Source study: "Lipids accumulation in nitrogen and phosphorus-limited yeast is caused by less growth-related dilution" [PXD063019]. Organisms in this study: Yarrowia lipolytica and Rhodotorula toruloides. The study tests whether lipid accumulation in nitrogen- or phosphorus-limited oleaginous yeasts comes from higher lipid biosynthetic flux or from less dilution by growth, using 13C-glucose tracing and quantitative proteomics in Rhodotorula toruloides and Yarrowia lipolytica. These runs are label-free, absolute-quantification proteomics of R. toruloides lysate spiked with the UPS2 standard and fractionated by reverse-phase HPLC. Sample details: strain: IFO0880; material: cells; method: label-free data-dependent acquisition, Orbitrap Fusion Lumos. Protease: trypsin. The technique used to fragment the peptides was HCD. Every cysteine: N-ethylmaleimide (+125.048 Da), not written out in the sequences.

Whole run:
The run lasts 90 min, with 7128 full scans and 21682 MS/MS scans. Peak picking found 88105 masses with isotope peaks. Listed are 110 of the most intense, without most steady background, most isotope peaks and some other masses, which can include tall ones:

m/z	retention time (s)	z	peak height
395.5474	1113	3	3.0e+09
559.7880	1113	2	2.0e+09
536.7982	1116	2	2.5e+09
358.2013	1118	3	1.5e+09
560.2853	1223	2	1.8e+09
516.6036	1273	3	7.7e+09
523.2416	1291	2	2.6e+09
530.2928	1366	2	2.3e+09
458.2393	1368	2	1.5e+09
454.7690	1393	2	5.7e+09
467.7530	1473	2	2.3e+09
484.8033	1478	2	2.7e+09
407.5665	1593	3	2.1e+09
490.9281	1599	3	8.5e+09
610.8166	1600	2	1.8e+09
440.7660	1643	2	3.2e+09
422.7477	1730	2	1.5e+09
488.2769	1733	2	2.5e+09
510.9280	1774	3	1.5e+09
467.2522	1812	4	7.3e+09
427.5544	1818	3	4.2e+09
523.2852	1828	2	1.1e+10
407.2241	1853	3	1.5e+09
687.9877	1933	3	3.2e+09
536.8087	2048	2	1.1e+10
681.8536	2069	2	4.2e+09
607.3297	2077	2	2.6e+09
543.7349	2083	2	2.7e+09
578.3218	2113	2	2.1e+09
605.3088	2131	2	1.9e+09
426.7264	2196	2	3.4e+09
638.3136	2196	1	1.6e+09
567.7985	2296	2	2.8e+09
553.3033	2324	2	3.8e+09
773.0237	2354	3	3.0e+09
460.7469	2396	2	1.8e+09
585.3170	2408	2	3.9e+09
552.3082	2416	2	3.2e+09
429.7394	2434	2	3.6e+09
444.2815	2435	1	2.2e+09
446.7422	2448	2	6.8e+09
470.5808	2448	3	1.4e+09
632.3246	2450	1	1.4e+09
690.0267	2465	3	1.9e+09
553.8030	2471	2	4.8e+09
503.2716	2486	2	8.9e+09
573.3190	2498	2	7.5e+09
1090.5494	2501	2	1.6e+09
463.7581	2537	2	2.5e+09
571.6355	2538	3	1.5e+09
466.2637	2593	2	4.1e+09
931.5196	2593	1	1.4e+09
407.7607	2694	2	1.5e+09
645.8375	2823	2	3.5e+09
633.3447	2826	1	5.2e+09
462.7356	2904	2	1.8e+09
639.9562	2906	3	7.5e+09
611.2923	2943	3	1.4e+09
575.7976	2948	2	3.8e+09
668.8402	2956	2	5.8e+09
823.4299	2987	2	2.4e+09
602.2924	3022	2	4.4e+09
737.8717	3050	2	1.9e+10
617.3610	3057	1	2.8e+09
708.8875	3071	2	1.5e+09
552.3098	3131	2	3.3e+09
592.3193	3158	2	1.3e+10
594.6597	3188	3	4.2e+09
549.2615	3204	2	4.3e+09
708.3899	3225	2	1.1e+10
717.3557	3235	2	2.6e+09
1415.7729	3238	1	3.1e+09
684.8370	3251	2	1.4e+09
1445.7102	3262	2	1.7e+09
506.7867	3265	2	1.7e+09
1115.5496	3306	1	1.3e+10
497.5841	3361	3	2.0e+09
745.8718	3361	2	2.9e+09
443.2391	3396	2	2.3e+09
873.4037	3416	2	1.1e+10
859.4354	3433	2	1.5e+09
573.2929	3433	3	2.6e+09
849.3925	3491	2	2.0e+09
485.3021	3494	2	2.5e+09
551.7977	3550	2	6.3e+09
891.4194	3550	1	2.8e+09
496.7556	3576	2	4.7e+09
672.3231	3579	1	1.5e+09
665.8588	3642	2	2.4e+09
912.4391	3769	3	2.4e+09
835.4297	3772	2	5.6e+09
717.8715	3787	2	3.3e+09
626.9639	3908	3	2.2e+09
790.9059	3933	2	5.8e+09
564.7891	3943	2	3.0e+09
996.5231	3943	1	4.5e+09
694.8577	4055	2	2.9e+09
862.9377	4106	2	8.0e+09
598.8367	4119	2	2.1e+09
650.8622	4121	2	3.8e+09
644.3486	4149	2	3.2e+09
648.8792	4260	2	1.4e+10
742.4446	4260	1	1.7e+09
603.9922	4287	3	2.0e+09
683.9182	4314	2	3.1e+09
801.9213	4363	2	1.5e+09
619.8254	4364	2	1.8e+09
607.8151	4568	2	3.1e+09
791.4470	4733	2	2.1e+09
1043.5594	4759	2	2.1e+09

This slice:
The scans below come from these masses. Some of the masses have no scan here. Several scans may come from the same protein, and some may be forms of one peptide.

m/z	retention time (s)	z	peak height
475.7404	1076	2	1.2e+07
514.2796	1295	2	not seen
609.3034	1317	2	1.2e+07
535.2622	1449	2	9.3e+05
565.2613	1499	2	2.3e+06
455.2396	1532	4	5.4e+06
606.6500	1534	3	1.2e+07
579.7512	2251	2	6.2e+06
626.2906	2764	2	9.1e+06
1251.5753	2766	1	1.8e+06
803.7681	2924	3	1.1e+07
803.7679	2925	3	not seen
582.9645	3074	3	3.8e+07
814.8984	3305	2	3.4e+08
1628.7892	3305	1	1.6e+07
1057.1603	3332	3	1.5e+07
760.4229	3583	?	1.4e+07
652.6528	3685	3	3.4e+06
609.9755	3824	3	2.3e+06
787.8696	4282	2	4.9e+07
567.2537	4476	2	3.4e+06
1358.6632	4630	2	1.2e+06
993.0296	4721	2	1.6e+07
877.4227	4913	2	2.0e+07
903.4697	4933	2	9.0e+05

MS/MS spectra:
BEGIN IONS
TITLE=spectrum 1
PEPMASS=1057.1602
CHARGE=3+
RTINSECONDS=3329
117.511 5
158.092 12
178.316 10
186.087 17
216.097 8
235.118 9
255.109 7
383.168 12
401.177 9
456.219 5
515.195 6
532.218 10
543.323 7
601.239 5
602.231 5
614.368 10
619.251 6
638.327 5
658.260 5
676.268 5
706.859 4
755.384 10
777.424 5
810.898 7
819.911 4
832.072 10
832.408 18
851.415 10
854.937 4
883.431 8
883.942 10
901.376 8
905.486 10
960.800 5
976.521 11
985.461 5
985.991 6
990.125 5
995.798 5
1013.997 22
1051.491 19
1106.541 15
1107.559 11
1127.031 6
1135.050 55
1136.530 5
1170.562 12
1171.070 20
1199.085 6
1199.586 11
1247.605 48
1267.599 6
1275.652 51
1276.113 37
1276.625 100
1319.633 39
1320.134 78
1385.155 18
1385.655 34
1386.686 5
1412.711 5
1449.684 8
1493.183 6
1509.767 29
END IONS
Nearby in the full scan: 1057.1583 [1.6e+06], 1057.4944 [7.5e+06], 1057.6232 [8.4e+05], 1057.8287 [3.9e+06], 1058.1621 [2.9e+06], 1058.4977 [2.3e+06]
Peak labels: 543.32 (y5) | 614.37 (y6) | 777.42 (y7) | 905.49 (y9) | 976.52 (y10) | 1107.56 (y11) | 1275.65 (y13) | 638.33 (y13^2) | 1412.71 (y14) | 706.86 (y14^2) | 1509.77 (y15) | 755.38 (y15^2) | 854.94 (y17^2) | 1014.00 (y21^2) | 1106.54 (y23^2) | 1135.05 (y24^2) | 1170.56 (y25^2) | 1199.09 (y26^2) | 1247.61 (y27^2) | 1276.11 (y28^2) | 1319.63 (y29^2) | 1385.16 (y30^2) | 186.09 (b2) | 401.18 (b4) | 532.22 (b5) | 619.25 (b6) | 676.27 (b7) | 901.38 (b10) | 810.90 (y16-17^2) | 1267.60 (y28-17^2) | 255.11 (b3-18) | 383.17 (b4-18) | 515.20 (b5-17) | 601.24 (b6-18) | 602.23 (b6-17) | 658.26 (b7-18) | 158.09 (a2) | 1051.49 (parent-17^3) | 216.10 (SQ internal) | 235.12 (PH internal) | 1171.07 (y25^2 13C) | 1199.59 (y26^2 13C) | 1276.63 (y28^2 13C) | 1320.13 (y29^2 13C) | 1385.66 (y30^2 13C)
Peptide matches:
  NASQMSGPGAGGQGGFGAQPHPAMAGAYAPSLAR (0.99)

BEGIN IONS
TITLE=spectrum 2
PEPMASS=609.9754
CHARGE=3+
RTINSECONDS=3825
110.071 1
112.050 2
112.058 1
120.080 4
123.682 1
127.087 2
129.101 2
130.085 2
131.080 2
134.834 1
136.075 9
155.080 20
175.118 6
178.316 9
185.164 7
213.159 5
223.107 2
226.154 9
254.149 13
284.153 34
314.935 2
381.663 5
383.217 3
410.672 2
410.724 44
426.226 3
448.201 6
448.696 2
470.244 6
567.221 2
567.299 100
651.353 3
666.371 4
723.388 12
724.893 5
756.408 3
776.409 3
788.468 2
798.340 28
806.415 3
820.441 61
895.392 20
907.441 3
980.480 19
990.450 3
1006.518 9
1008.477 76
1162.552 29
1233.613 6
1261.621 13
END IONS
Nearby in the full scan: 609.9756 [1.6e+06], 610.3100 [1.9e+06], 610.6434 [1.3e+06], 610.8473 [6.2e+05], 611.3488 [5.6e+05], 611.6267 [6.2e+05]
Peak labels: 175.12 (y1) | 383.22 (y3) | 470.24 (y4) | 567.30 (y5) | 284.15 (y5^2) | 666.37 (y6) | 723.39 (y7) | 820.44 (y8) | 410.72 (y8^2) | 651.35 (y12^2) | 724.89 (y13^2) | 806.42 (y14^2) | 798.34 (b6) | 895.39 (b7) | 448.20 (b7^2) | 1008.48 (b8) | 1162.55 (b10) | 1261.62 (b11) | 980.48 (a8) | 127.09 (PG-28 internal) | 155.08 (PG internal) | 254.15 (PGV internal) | 110.07 (immonium H) | 120.08 (immonium F) | 136.08 (immonium Y)
Peptide matches:
  [+42.0106]-SSYFRDPLPGVPSAHR (0.99)

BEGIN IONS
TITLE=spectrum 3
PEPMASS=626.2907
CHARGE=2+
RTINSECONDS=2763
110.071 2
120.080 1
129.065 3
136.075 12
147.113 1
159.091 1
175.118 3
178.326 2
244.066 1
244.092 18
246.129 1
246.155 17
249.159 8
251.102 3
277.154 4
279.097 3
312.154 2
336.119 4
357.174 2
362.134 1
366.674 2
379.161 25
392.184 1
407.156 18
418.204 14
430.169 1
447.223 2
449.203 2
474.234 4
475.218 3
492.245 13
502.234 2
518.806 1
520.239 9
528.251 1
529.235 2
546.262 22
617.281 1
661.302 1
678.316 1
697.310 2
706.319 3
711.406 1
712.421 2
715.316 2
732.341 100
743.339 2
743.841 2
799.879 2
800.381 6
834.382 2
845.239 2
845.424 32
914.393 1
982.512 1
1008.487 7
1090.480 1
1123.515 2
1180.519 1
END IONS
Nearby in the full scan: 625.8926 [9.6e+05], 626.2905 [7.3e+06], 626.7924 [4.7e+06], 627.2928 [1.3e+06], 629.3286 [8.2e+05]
Peak labels: 175.12 (y1) | 246.16 (y2) | 418.20 (y4) | 546.26 (y5) | 732.34 (y6) | 366.67 (y6^2) | 845.42 (y7) | 1008.49 (y8) | 1123.52 (y9) | 129.07 (b2) | 244.09 (b3) | 407.16 (b4) | 520.24 (b5) | 706.32 (b6) | 834.38 (b7) | 528.25 (y5-18) | 529.24 (y5-17) | 715.32 (y6-17) | 379.16 (a4) | 492.25 (a5) | 617.28 (parent-18^2) | 249.16 (YI-28 internal) | 251.10 (DY-28 internal) | 277.15 (YI internal) | 279.10 (DY internal) | 336.12 (GDY internal) | 392.18 (DYI internal) | 449.20 (GDYI internal) | 136.08 (immonium Y) | 159.09 (immonium W)
Peptide matches:
  AGDYIWQGDAR (0.99)

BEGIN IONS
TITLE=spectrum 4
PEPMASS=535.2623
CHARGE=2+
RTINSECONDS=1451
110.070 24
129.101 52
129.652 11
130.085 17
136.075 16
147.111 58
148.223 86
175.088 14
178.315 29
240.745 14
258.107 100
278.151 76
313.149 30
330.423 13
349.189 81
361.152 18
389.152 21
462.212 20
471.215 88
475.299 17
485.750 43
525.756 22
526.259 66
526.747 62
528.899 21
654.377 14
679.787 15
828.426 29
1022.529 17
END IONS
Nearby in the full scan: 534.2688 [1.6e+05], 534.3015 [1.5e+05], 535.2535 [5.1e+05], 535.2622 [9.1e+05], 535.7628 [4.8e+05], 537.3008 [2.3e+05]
Peak labels: nothing assigned
Peptide matches: no reliable match

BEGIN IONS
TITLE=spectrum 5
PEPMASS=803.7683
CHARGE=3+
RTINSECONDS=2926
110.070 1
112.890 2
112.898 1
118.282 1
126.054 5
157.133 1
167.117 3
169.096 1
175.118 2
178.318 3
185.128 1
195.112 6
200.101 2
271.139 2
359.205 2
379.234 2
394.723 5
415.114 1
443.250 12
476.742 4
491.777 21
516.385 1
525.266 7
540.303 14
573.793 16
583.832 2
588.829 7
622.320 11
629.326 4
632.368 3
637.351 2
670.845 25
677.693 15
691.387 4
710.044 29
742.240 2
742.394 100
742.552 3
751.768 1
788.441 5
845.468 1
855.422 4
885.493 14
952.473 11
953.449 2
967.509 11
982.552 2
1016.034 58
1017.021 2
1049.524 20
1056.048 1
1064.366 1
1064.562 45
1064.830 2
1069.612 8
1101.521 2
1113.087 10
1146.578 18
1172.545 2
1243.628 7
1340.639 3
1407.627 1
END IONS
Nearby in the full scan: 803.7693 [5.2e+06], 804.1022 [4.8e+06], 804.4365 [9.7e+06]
Peak labels: 175.12 (y1) | 629.33 (y5) | 855.42 (y7) | 952.47 (y8) | 476.74 (y8^2) | 1049.52 (y9) | 525.27 (y9^2) | 1146.58 (y10) | 573.79 (y10^2) | 1243.63 (y11) | 622.32 (y11^2) | 670.85 (y12^2) | 967.51 (y18^2) | 1016.03 (y19^2) | 1064.56 (y20^2) | 710.04 (y20^3) | 1113.09 (y21^2) | 742.39 (y21^3) | 185.13 (b2) | 379.23 (b4) | 1069.61 (b11) | 583.83 (b12^2) | 632.37 (b13^2) | 1056.05 (y20-17^2) | 167.12 (b2-18) | 157.13 (a2) | 169.10 (AP internal) | 195.11 (PP internal)
Peptide matches:
  IAPPPPTRAPAPPPPPPEPEVER (0.99)

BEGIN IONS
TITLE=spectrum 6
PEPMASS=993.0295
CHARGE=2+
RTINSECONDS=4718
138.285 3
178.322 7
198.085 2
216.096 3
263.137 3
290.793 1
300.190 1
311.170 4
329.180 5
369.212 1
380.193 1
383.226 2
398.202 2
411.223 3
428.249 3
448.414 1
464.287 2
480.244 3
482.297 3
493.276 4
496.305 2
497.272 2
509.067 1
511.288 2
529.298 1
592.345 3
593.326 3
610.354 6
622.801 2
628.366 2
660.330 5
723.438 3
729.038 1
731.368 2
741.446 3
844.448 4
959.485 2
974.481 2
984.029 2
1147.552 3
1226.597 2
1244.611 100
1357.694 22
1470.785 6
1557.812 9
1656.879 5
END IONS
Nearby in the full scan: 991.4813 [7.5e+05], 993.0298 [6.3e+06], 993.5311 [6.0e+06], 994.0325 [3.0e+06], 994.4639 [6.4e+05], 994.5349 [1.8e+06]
Peak labels: 660.33 (y6) | 731.37 (y7) | 844.45 (y8) | 959.49 (y9) | 480.24 (y9^2) | 1147.55 (y11) | 1244.61 (y12) | 622.80 (y12^2) | 1357.69 (y13) | 1470.79 (y14) | 1557.81 (y15) | 1656.88 (y16) | 216.10 (b2) | 329.18 (b3) | 428.25 (b4) | 628.37 (b6) | 741.45 (b7) | 1226.60 (y12-18) | 198.09 (b2-18) | 311.17 (b3-18) | 411.22 (b4-17) | 497.27 (b5-18) | 610.35 (b6-18) | 723.44 (b7-18) | 984.03 (parent-18^2) | 300.19 (SIV internal)
Peptide matches:
  QSIVSLLPSTDIAPESTAR (0.99)

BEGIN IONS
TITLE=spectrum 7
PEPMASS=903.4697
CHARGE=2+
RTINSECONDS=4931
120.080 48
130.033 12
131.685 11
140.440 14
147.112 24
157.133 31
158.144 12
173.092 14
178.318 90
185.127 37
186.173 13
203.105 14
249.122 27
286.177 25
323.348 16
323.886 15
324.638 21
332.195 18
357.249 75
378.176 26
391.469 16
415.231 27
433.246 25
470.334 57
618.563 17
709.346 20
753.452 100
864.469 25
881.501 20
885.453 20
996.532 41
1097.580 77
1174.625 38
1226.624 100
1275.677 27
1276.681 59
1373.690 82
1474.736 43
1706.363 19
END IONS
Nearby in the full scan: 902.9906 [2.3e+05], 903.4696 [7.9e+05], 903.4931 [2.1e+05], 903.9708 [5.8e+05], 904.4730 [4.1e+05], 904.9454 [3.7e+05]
Peak labels: 147.11 (y1) | 357.25 (y3) | 470.33 (y4) | 753.45 (y7) | 881.50 (y8) | 996.53 (y9) | 1097.58 (y10) | 1226.62 (y11) | 1373.69 (y12) | 1474.74 (y13) | 185.13 (b2) | 332.20 (b3) | 433.25 (b4) | 709.35 (b6) | 415.23 (b4-18) | 157.13 (a2) | 249.12 (FT internal) | 120.08 (immonium F)
Peptide matches:
  ALFTFETDQPGELPLK (0.99)

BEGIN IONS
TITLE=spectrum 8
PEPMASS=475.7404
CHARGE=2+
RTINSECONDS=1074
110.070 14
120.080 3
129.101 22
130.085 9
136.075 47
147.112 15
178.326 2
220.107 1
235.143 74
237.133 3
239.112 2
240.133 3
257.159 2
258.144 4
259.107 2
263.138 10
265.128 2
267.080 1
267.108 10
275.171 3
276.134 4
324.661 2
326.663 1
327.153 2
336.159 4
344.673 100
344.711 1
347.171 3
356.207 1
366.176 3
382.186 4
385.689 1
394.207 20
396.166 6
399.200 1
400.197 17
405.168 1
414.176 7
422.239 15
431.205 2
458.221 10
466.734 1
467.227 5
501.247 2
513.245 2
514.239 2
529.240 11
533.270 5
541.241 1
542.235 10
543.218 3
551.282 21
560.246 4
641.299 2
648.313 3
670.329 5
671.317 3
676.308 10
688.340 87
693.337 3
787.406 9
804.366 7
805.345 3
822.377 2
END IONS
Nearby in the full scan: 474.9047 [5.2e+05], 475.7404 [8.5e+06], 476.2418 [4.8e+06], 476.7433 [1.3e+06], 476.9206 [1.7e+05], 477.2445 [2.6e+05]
Peak labels: 147.11 (y1) | 275.17 (y2) | 422.24 (y3) | 551.28 (y4) | 688.34 (y5) | 344.67 (y5^2) | 787.41 (y6) | 394.21 (y6^2) | 263.14 (b2) | 400.20 (b3) | 529.24 (b4) | 676.31 (b5) | 804.37 (b6) | 129.10 (y1-18) | 130.09 (y1-17) | 257.16 (y2-18) | 258.14 (y2-17) | 533.27 (y4-18) | 670.33 (y5-18) | 671.32 (y5-17) | 336.16 (y5-17^2) | 382.19 (b3-18) | 235.14 (a2) | 501.25 (a4) | 648.31 (a5) | 466.73 (parent-18^2) | 467.23 (parent-17^2) | 237.13 (VH internal) | 239.11 (HE-28 internal) | 267.11 (HE internal) | 276.13 (FQ internal) | 366.18 (VHE internal) | 396.17 (HEF-18 internal) | 414.18 (HEF internal) | 513.25 (VHEF internal) | 542.24 (HEFQ internal) | 110.07 (immonium H) | 120.08 (immonium F) | 136.08 (immonium Y)
Peptide matches:
  YVHEFQK (0.99)

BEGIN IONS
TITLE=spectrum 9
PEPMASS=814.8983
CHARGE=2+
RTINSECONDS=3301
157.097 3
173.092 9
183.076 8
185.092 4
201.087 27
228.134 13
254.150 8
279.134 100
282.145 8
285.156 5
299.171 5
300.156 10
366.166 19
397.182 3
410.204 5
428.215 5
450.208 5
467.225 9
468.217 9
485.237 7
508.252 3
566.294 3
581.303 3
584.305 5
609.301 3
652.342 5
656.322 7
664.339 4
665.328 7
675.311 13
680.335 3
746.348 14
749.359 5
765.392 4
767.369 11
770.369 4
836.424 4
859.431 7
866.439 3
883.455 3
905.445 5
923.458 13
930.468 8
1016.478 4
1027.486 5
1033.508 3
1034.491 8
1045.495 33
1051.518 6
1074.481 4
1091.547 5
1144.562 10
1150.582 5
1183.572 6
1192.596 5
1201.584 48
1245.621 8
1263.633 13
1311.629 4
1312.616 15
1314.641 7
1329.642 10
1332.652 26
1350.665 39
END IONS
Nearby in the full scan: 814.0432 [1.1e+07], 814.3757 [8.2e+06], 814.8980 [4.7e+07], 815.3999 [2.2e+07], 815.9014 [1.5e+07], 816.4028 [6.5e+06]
Peak labels: 279.13 (y2) | 366.17 (y3) | 675.31 (y6) | 746.35 (y7) | 859.43 (y8) | 930.47 (y9) | 1045.50 (y10) | 1144.56 (y11) | 1201.58 (y12) | 1329.64 (y13) | 665.33 (y13^2) | 201.09 (b2) | 300.16 (b3) | 428.22 (b4) | 485.24 (b5) | 584.31 (b6) | 770.37 (b8) | 883.46 (b9) | 1091.55 (b11) | 1192.60 (b12) | 1263.63 (b13) | 1350.67 (b14) | 1027.49 (y10-18) | 1183.57 (y12-18) | 1311.63 (y13-18) | 1312.62 (y13-17) | 656.32 (y13-18^2) | 183.08 (b2-18) | 282.15 (b3-18) | 410.20 (b4-18) | 467.23 (b5-18) | 566.29 (b6-18) | 1245.62 (b13-18) | 1332.65 (b14-18) | 173.09 (a2) | 157.10 (GV internal) | 185.09 (SP internal) | 228.13 (VQ internal) | 285.16 (VQG internal) | 299.17 (AVQ internal) | 397.18 (HTAS internal)
Peptide matches:
  EAVQGVDAIAHTASPY (0.99)

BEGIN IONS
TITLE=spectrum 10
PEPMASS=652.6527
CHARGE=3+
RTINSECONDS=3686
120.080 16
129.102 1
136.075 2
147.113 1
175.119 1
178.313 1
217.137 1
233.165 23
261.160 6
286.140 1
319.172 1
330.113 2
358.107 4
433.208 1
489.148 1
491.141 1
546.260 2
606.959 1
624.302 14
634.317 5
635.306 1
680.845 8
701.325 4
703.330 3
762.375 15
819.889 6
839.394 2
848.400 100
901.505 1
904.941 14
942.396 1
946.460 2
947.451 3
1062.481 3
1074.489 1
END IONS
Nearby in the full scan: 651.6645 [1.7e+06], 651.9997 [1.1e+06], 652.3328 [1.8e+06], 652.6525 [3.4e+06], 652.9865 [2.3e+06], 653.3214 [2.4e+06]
Peak labels: 175.12 (y1) | 319.17 (y3) | 634.32 (y6) | 546.26 (y10^2) | 624.30 (y12^2) | 680.85 (y13^2) | 762.38 (y14^2) | 819.89 (y15^2) | 848.40 (y16^2) | 904.94 (y17^2) | 261.16 (b2) | 433.21 (b4) | 1074.49 (y10-17) | 839.39 (b16-17^2) | 233.17 (a2) | 286.14 (LGD internal) | 120.08 (immonium F) | 136.08 (immonium Y)
Peptide matches:
  FLGDYLGVGERDSVEGSR (0.99)

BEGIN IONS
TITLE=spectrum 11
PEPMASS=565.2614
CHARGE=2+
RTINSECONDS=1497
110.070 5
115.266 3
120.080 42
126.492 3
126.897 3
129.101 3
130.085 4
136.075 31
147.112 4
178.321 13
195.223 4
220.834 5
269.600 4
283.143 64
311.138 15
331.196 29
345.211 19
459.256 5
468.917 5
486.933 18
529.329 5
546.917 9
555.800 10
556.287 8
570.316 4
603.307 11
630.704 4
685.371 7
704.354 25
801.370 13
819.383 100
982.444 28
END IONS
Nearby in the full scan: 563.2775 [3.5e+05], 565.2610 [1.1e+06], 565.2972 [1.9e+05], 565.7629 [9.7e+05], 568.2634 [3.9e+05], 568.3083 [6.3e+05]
Peak labels: 147.11 (y1) | 345.21 (y3) | 459.26 (y4) | 603.31 (y6) | 704.35 (y7) | 819.38 (y8) | 982.44 (y9) | 311.14 (b2) | 129.10 (y1-18) | 130.09 (y1-17) | 801.37 (y8-18) | 283.14 (a2) | 120.08 (immonium F) | 136.08 (immonium Y)
Peptide matches:
  FYDTGSNPTK (0.99)

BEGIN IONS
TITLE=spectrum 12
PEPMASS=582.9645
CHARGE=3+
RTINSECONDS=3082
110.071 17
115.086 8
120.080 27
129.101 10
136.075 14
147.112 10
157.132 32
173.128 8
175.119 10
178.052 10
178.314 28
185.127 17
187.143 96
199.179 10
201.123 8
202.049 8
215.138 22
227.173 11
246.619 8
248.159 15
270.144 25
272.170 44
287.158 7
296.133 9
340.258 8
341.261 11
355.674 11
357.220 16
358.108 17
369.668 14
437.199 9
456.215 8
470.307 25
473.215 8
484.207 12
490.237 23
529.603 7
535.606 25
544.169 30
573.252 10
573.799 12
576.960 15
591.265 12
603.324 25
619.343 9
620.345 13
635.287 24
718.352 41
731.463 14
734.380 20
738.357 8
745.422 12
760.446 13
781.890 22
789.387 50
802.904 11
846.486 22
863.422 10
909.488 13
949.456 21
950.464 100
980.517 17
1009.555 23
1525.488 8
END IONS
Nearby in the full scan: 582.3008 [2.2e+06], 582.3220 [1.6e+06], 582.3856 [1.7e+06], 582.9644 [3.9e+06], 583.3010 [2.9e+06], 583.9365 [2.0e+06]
Peak labels: 147.11 (y1) | 248.16 (y2) | 731.46 (y7) | 846.49 (y8) | 1009.56 (y9) | 734.38 (y13^2) | 802.90 (y14^2) | 535.61 (y14^3) | 591.27 (b6) | 296.13 (b6^2) | 369.67 (b7^2) | 129.10 (y1-18) | 573.25 (b6-18) | 635.29 (b12-18^2) | 115.09 (a2) | 576.96 (parent-18^3) | 110.07 (immonium H) | 120.08 (immonium F) | 136.08 (immonium Y)
Peptide matches:
  AAHSSHFYDGLTLVTK (0.99)

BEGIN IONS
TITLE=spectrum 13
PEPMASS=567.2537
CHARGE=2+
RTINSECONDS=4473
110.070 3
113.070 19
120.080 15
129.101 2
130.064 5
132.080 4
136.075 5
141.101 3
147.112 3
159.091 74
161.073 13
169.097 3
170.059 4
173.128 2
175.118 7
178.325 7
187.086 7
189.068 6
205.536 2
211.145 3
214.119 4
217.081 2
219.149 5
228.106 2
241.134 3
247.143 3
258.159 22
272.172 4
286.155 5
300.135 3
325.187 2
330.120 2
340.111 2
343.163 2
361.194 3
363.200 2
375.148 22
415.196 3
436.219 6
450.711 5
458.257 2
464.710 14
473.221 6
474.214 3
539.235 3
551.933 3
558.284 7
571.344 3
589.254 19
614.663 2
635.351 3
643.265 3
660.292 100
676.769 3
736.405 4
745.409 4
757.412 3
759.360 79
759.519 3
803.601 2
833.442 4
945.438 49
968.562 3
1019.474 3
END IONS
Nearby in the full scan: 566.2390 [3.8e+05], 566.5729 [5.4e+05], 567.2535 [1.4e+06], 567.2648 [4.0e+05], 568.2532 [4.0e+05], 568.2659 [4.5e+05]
Peak labels: 175.12 (y1) | 361.19 (y2) | 589.25 (y3) | 660.29 (y4) | 759.36 (y5) | 945.44 (y6) | 473.22 (y6^2) | 189.07 (b2) | 375.15 (b3) | 474.21 (b4) | 643.27 (y4-17) | 464.71 (y6-17^2) | 161.07 (a2) | 258.16 (WV-28 internal) | 286.16 (WV internal) | 159.09 (immonium W)
Peptide matches:
  GMWVACWR (0.99)

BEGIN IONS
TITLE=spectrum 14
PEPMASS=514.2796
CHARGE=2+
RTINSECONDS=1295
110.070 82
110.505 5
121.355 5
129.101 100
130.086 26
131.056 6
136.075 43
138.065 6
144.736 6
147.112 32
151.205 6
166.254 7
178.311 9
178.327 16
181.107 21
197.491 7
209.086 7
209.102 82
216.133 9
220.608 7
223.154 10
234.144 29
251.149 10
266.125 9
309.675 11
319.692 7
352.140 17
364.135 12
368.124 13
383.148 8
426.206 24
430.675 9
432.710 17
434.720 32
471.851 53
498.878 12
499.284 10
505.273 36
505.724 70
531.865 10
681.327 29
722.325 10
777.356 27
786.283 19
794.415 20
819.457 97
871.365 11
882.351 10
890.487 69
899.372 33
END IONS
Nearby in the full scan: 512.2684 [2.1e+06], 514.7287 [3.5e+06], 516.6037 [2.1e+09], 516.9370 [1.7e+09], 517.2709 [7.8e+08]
Peak labels: 147.11 (y1) | 234.14 (y2) | 819.46 (y8) | 890.49 (y9) | 209.10 (b2) | 266.13 (b3) | 681.33 (b7) | 794.42 (b8) | 129.10 (y1-18) | 130.09 (y1-17) | 216.13 (y2-18) | 432.71 (b9-17^2) | 181.11 (a2) | 505.27 (parent-18^2) | 110.07 (immonium H)
Peptide matches:
  HAGSLTNLSK (0.99)

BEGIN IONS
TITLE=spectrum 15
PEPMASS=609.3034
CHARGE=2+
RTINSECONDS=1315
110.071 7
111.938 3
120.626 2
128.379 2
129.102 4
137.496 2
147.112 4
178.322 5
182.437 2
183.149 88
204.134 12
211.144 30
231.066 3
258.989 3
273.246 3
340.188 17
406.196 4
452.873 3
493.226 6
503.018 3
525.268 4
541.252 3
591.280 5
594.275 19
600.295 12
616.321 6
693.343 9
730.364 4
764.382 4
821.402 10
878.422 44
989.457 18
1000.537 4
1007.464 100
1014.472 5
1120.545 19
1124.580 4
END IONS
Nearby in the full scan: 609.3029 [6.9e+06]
Peak labels: 147.11 (y1) | 204.13 (y2) | 406.20 (y4) | 493.23 (y5) | 594.28 (y6) | 693.34 (y7) | 764.38 (y8) | 821.40 (y9) | 878.42 (y10) | 1007.46 (y11) | 1120.55 (y12) | 211.14 (b2) | 340.19 (b3) | 525.27 (b6) | 1014.47 (b11) | 129.10 (y1-18) | 989.46 (y11-18) | 183.15 (a2) | 600.30 (parent-18^2)
Peptide matches:
  PIEGGAVTSSDGK (0.99)

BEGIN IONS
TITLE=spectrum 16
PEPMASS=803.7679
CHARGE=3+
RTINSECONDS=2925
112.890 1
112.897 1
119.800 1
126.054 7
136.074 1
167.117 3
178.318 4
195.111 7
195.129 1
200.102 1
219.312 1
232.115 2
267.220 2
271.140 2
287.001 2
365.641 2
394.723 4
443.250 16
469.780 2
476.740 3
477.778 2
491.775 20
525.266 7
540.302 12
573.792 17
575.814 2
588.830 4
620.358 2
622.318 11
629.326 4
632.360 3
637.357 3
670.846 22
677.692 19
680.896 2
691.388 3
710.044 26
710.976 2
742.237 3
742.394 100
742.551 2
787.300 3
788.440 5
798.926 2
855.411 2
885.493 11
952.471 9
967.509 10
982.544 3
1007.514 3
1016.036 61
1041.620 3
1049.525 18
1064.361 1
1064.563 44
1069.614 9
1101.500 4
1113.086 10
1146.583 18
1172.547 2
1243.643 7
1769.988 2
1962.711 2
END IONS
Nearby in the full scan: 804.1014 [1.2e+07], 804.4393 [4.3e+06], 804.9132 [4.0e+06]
The same precursor as scan 5 and at about the same time. The peaks in common include that scan's y11^2, y12^2, y18^2, y19^2, y20^2, y20^3, y21^2 and y21^3.
Peak labels: 629.33 (y5) | 952.47 (y8) | 476.74 (y8^2) | 1049.53 (y9) | 525.27 (y9^2) | 1146.58 (y10) | 573.79 (y10^2) | 622.32 (y11^2) | 670.85 (y12^2) | 967.51 (y18^2) | 1016.04 (y19^2) | 1064.56 (y20^2) | 710.04 (y20^3) | 1113.09 (y21^2) | 742.39 (y21^3) | 1069.61 (b11) | 632.36 (b13^2) | 680.90 (b14^2) | 1007.51 (y19-17^2) | 167.12 (b2-18) | 1041.62 (a11) | 195.11 (PP internal)
Peptide matches:
  IAPPPPTRAPAPPPPPPEPEVER (0.99)

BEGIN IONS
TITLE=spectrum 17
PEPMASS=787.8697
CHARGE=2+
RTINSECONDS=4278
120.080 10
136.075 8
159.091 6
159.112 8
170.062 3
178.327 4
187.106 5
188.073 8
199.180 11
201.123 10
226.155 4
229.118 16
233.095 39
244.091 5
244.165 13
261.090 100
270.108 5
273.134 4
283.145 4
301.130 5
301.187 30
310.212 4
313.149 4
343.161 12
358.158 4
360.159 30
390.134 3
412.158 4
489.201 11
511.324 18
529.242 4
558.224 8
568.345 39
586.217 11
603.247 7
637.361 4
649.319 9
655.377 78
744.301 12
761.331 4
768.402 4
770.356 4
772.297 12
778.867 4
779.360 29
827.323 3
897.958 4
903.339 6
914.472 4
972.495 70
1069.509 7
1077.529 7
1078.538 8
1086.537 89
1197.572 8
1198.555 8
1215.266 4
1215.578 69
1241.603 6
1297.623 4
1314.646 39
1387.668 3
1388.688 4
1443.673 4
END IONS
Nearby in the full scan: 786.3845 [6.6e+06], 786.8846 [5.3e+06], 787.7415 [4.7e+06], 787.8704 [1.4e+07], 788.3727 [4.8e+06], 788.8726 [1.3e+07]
Peak labels: 244.17 (y2) | 301.19 (y3) | 511.32 (y5) | 568.35 (y6) | 655.38 (y7) | 972.50 (y9) | 1086.54 (y10) | 1215.58 (y11) | 1314.65 (y12) | 261.09 (b2) | 360.16 (b3) | 489.20 (b4) | 603.25 (b5) | 226.16 (y2-18) | 637.36 (y7-18) | 768.40 (y8-18) | 1069.51 (y10-17) | 1197.57 (y11-18) | 1198.56 (y11-17) | 1297.62 (y12-17) | 649.32 (y12-17^2) | 586.22 (b5-17) | 772.30 (b6-17) | 903.34 (b7-17) | 233.10 (a2) | 778.87 (parent-18^2) | 779.36 (parent-17^2) | 201.12 (EV-28 internal) | 229.12 (EV internal) | 244.09 (EN internal) | 273.13 (NW-28 internal) | 301.13 (NW internal) | 343.16 (VEN internal) | 358.16 (EVE internal) | 529.24 (VENW internal) | 159.09 (immonium W)
Peptide matches:
  MEVENWMSGPLGPK (0.99)

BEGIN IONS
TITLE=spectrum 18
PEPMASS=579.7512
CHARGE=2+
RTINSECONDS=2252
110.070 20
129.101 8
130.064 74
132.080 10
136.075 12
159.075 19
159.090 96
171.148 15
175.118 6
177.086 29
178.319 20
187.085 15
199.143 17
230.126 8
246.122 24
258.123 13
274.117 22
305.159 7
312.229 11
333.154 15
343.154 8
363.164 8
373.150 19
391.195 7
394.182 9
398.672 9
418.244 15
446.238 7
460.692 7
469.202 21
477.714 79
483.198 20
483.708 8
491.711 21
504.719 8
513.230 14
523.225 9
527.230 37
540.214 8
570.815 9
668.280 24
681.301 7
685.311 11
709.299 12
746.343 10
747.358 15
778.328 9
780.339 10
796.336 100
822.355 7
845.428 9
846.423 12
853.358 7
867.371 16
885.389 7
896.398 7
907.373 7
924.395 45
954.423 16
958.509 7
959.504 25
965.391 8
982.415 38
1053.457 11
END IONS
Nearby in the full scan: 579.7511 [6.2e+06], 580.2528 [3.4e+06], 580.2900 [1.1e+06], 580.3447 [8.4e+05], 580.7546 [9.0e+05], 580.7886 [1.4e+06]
Peak labels: 177.09 (y2) | 363.16 (y3) | 885.39 (y7) | 274.12 (b2) | 540.21 (b4) | 668.28 (b5) | 796.34 (b6) | 398.67 (b6^2) | 982.42 (b7) | 491.71 (b7^2) | 1053.46 (b8) | 527.23 (b8^2) | 159.08 (y2-18) | 867.37 (y7-18) | 778.33 (b6-18) | 965.39 (b7-17) | 483.20 (b7-17^2) | 246.12 (a2) | 954.42 (a7) | 230.13 (WA-28 internal) | 258.12 (WA internal) | 394.18 (HQQ internal) | 523.23 (EHQQ internal) | 110.07 (immonium H) | 159.09 (immonium W)
Peptide matches:
  SWEHQQWAS (0.99)

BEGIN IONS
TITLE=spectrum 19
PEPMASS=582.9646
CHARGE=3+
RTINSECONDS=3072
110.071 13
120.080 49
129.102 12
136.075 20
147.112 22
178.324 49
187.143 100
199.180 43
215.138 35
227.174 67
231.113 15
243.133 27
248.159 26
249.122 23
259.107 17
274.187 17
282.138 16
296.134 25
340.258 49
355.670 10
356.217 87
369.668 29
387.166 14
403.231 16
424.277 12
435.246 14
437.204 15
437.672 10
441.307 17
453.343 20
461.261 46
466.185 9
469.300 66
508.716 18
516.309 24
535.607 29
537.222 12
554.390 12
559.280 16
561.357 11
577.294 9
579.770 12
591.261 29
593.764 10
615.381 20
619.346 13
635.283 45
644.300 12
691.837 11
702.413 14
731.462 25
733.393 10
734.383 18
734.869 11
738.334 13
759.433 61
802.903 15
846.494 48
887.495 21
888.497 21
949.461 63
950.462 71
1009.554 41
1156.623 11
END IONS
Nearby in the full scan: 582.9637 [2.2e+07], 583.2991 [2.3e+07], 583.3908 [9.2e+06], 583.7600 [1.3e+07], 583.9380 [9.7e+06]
The same precursor as scan 12 and at about the same time. The peaks in common include scan 12's y1, y2, y7, y8, y9, y13^2, y14^2 and y14^3.
Peak labels: 147.11 (y1) | 248.16 (y2) | 561.36 (y5) | 731.46 (y7) | 846.49 (y8) | 1009.55 (y9) | 1156.62 (y10) | 734.38 (y13^2) | 802.90 (y14^2) | 535.61 (y14^3) | 559.28 (y15^3) | 591.26 (b6) | 296.13 (b6^2) | 738.33 (b7) | 369.67 (b7^2) | 508.72 (b9^2) | 537.22 (b10^2) | 593.76 (b11^2) | 129.10 (y1-18) | 635.28 (b12-18^2) | 577.29 (parent-17^3) | 110.07 (immonium H) | 120.08 (immonium F) | 136.08 (immonium Y)
Peptide matches:
  AAHSSHFYDGLTLVTK (0.99)

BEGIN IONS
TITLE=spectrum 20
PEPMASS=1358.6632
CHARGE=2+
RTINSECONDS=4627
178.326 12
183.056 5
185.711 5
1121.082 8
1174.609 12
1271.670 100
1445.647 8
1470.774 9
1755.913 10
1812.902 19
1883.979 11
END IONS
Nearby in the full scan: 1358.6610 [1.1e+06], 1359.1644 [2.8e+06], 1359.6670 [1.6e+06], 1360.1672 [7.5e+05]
Peak labels: 1174.61 (y12) | 1271.67 (y13) | 1470.77 (y15) | 1755.91 (y18) | 1812.90 (y19) | 1883.98 (y20) | 1121.08 (y23^2) | 1445.65 (b15)
Peptide matches:
  EGDSSPFIAGPSTAQPPPSGSGSFGLLR (0.90)

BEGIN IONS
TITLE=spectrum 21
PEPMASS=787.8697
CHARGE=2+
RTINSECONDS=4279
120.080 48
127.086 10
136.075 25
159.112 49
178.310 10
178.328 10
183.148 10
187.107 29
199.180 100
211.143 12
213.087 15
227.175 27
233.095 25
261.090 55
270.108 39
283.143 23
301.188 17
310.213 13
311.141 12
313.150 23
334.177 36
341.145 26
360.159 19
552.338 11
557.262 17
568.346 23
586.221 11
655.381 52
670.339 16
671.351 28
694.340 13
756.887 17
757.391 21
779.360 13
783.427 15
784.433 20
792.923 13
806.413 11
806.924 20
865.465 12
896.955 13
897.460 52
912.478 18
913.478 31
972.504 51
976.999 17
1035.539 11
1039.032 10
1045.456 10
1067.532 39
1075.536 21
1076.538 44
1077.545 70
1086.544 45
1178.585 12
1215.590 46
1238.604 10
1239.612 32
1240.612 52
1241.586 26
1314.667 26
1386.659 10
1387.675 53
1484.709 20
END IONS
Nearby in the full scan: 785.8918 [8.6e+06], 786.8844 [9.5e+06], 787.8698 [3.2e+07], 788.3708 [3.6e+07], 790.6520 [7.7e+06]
The same precursor as scan 17 and at about the same time. The peaks in common include that scan's b3, y3, y6, y7, y9, y10, y11 and y12.
Peak labels: 301.19 (y3) | 568.35 (y6) | 655.38 (y7) | 972.50 (y9) | 1086.54 (y10) | 1215.59 (y11) | 1314.67 (y12) | 261.09 (b2) | 360.16 (b3) | 586.22 (b5-17) | 233.10 (a2) | 779.36 (parent-17^2)
Peptide matches:
  MEVENWMSGPLGPK (0.99)

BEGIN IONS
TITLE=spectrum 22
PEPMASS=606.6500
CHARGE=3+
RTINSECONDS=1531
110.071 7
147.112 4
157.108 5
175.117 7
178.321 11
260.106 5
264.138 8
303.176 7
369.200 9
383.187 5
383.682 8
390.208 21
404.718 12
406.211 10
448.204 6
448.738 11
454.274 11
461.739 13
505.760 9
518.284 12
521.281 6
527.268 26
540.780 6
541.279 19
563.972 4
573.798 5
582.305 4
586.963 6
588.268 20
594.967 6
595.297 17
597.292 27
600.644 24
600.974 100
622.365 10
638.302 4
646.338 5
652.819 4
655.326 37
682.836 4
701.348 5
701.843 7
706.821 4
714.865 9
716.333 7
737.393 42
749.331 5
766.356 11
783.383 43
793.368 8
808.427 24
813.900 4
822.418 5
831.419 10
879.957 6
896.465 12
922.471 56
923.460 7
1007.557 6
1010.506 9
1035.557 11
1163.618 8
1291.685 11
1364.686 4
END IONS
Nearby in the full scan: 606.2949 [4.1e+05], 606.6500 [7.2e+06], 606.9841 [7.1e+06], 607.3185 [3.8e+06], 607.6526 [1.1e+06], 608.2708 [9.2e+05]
Peak labels: 175.12 (y1) | 303.18 (y2) | 390.21 (y3) | 527.27 (y4) | 264.14 (y4^2) | 655.33 (y5) | 783.38 (y6) | 896.47 (y7) | 448.74 (y7^2) | 1010.51 (y8) | 505.76 (y8^2) | 541.28 (y9^2) | 682.84 (y12^2) | 831.42 (y15^2) | 454.27 (b4) | 622.37 (b6) | 737.39 (b7) | 369.20 (b7^2) | 808.43 (b8) | 404.72 (b8^2) | 922.47 (b9) | 461.74 (b9^2) | 1035.56 (b10) | 518.28 (b10^2) | 1163.62 (b11) | 582.31 (b11^2) | 1291.69 (b12) | 646.34 (b12^2) | 714.87 (b13^2) | 822.42 (b15^2) | 157.11 (y1-18) | 638.30 (y5-17) | 766.36 (y6-17) | 383.19 (y6-18^2) | 383.68 (y6-17^2) | 573.80 (b11-17^2) | 813.90 (b15-17^2) | 1007.56 (a10) | 600.64 (parent-18^3) | 600.97 (parent-17^3) | 110.07 (immonium H)
Peptide matches:
  RPLSPADANLQQHSQR (0.99)

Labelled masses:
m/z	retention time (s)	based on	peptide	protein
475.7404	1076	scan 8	YVHEFQK	RHTO0S30e00826g1_1 (A0A061BIA6)
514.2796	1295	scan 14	HAGSLTNLSK	Nucleolar protein 56 (A0A061ATF1)
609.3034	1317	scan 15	PIEGGAVTSSDGK	LIM zinc-binding domain-containing protein (A0A2T0A509)
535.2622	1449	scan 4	not assigned	-
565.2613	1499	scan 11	FYDTGSNPTK	Nucleolar protein 56 (A0A061ATF1)
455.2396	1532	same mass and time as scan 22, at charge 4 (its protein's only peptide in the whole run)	RPLSPADANLQQHSQR	FGENESH: predicted gene_1.494 protein (A0A0K3C729) (rests on one peptide)
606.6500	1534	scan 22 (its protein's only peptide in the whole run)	RPLSPADANLQQHSQR	FGENESH: predicted gene_1.494 protein (A0A0K3C729) (rests on one peptide)
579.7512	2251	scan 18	SWEHQQWAS	RHTO0S30e00826g1_1 (A0A061BIA6)
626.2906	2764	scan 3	AGDYIWQGDAR	P-loop containing nucleoside triphosphate hydrolase protein (A0A2T0A4V6)
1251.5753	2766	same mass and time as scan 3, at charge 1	AGDYIWQGDAR	P-loop containing nucleoside triphosphate hydrolase protein (A0A2T0A4V6)
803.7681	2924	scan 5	IAPPPPTRAPAPPPPPPEPEVER	P-loop containing nucleoside triphosphate hydrolase protein (A0A2T0A4V6)
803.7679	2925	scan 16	IAPPPPTRAPAPPPPPPEPEVER	P-loop containing nucleoside triphosphate hydrolase protein (A0A2T0A4V6)
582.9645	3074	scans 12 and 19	AAHSSHFYDGLTLVTK	FGENESH: predicted gene_7.251 protein (A0A0K3CHP1)
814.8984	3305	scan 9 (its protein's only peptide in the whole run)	EAVQGVDAIAHTASPY	NAD-dependent epimerase/dehydratase domain-containing protein (A0A2T0AFX1) (rests on one peptide)
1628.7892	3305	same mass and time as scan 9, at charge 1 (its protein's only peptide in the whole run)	EAVQGVDAIAHTASPY	NAD-dependent epimerase/dehydratase domain-containing protein (A0A2T0AFX1) (rests on one peptide)
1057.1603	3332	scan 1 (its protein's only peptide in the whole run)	NASQMSGPGAGGQGGFGAQPHPAMAGAYAPSLAR	FGENESH: predicted gene_5.276 protein (A0A0K3CEA1) (rests on one peptide)
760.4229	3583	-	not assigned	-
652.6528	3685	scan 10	FLGDYLGVGERDSVEGSR	P-loop containing nucleoside triphosphate hydrolase protein (A0A2T0A4V6)
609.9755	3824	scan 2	[+42.0106]-SSYFRDPLPGVPSAHR	LIM zinc-binding domain-containing protein (A0A2T0A509)
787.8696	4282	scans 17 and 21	MEVENWMSGPLGPK	FGENESH: predicted gene_7.251 protein (A0A0K3CHP1)
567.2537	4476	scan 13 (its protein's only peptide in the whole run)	GMWVACWR	Uncharacterized protein (A0A0K3CDC8) (rests on one peptide)
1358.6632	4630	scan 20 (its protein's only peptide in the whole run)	EGDSSPFIAGPSTAQPPPSGSGSFGLLR	RHTO0S01e14026g1_1 (A0A061AEU7) (rests on one peptide)
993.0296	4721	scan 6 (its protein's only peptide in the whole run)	QSIVSLLPSTDIAPESTAR	BY PROTMAP: gi|472586745|gb|EMS24264.1| GTPase activating protein [Rhodosporidium toruloides NP11] gi|647398159|emb|CDR41786.1| RHTO0S06e06304g1_1 [Rhodosporidium toruloides] (A0A0K3CFZ6) (rests on one peptide)
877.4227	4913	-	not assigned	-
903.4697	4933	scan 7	ALFTFETDQPGELPLK	P-loop containing nucleoside triphosphate hydrolase protein (A0A2T0A4V6)

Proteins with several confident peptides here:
- Scans 2 and 15: 2 peptides of LIM zinc-binding domain-containing protein (AAT19DRAFT_15862, A0A2T0A509). These scans cover residues 2-17 and 441-453 of its 584 residues.
- Scans 3, 5, 7, 10 and 16: 4 peptides of P-loop containing nucleoside triphosphate hydrolase protein (AAT19DRAFT_15801, A0A2T0A4V6). These scans cover residues 675-685, 794-811, 1049-1071 and 1074-1089 of its 1392 residues.
- Scans 8 and 18: 2 peptides of RHTO0S30e00826g1_1 (RHTO0S_30e00826g, A0A061BIA6). These scans cover residues 85-91 and 266-274 of its 300 residues.
- Scans 11 and 14: 2 peptides of Nucleolar protein 56 (RHTO0S_05e08856g, A0A061ATF1). These scans cover residues 310-319 and 406-415 of its 510 residues.
- Scans 12, 17, 19 and 21: 2 peptides of FGENESH: predicted gene_7.251 protein (FGENESH: predicted gene_7.251, A0A0K3CHP1). These scans cover residues 302-315 and 440-455 of its 935 residues.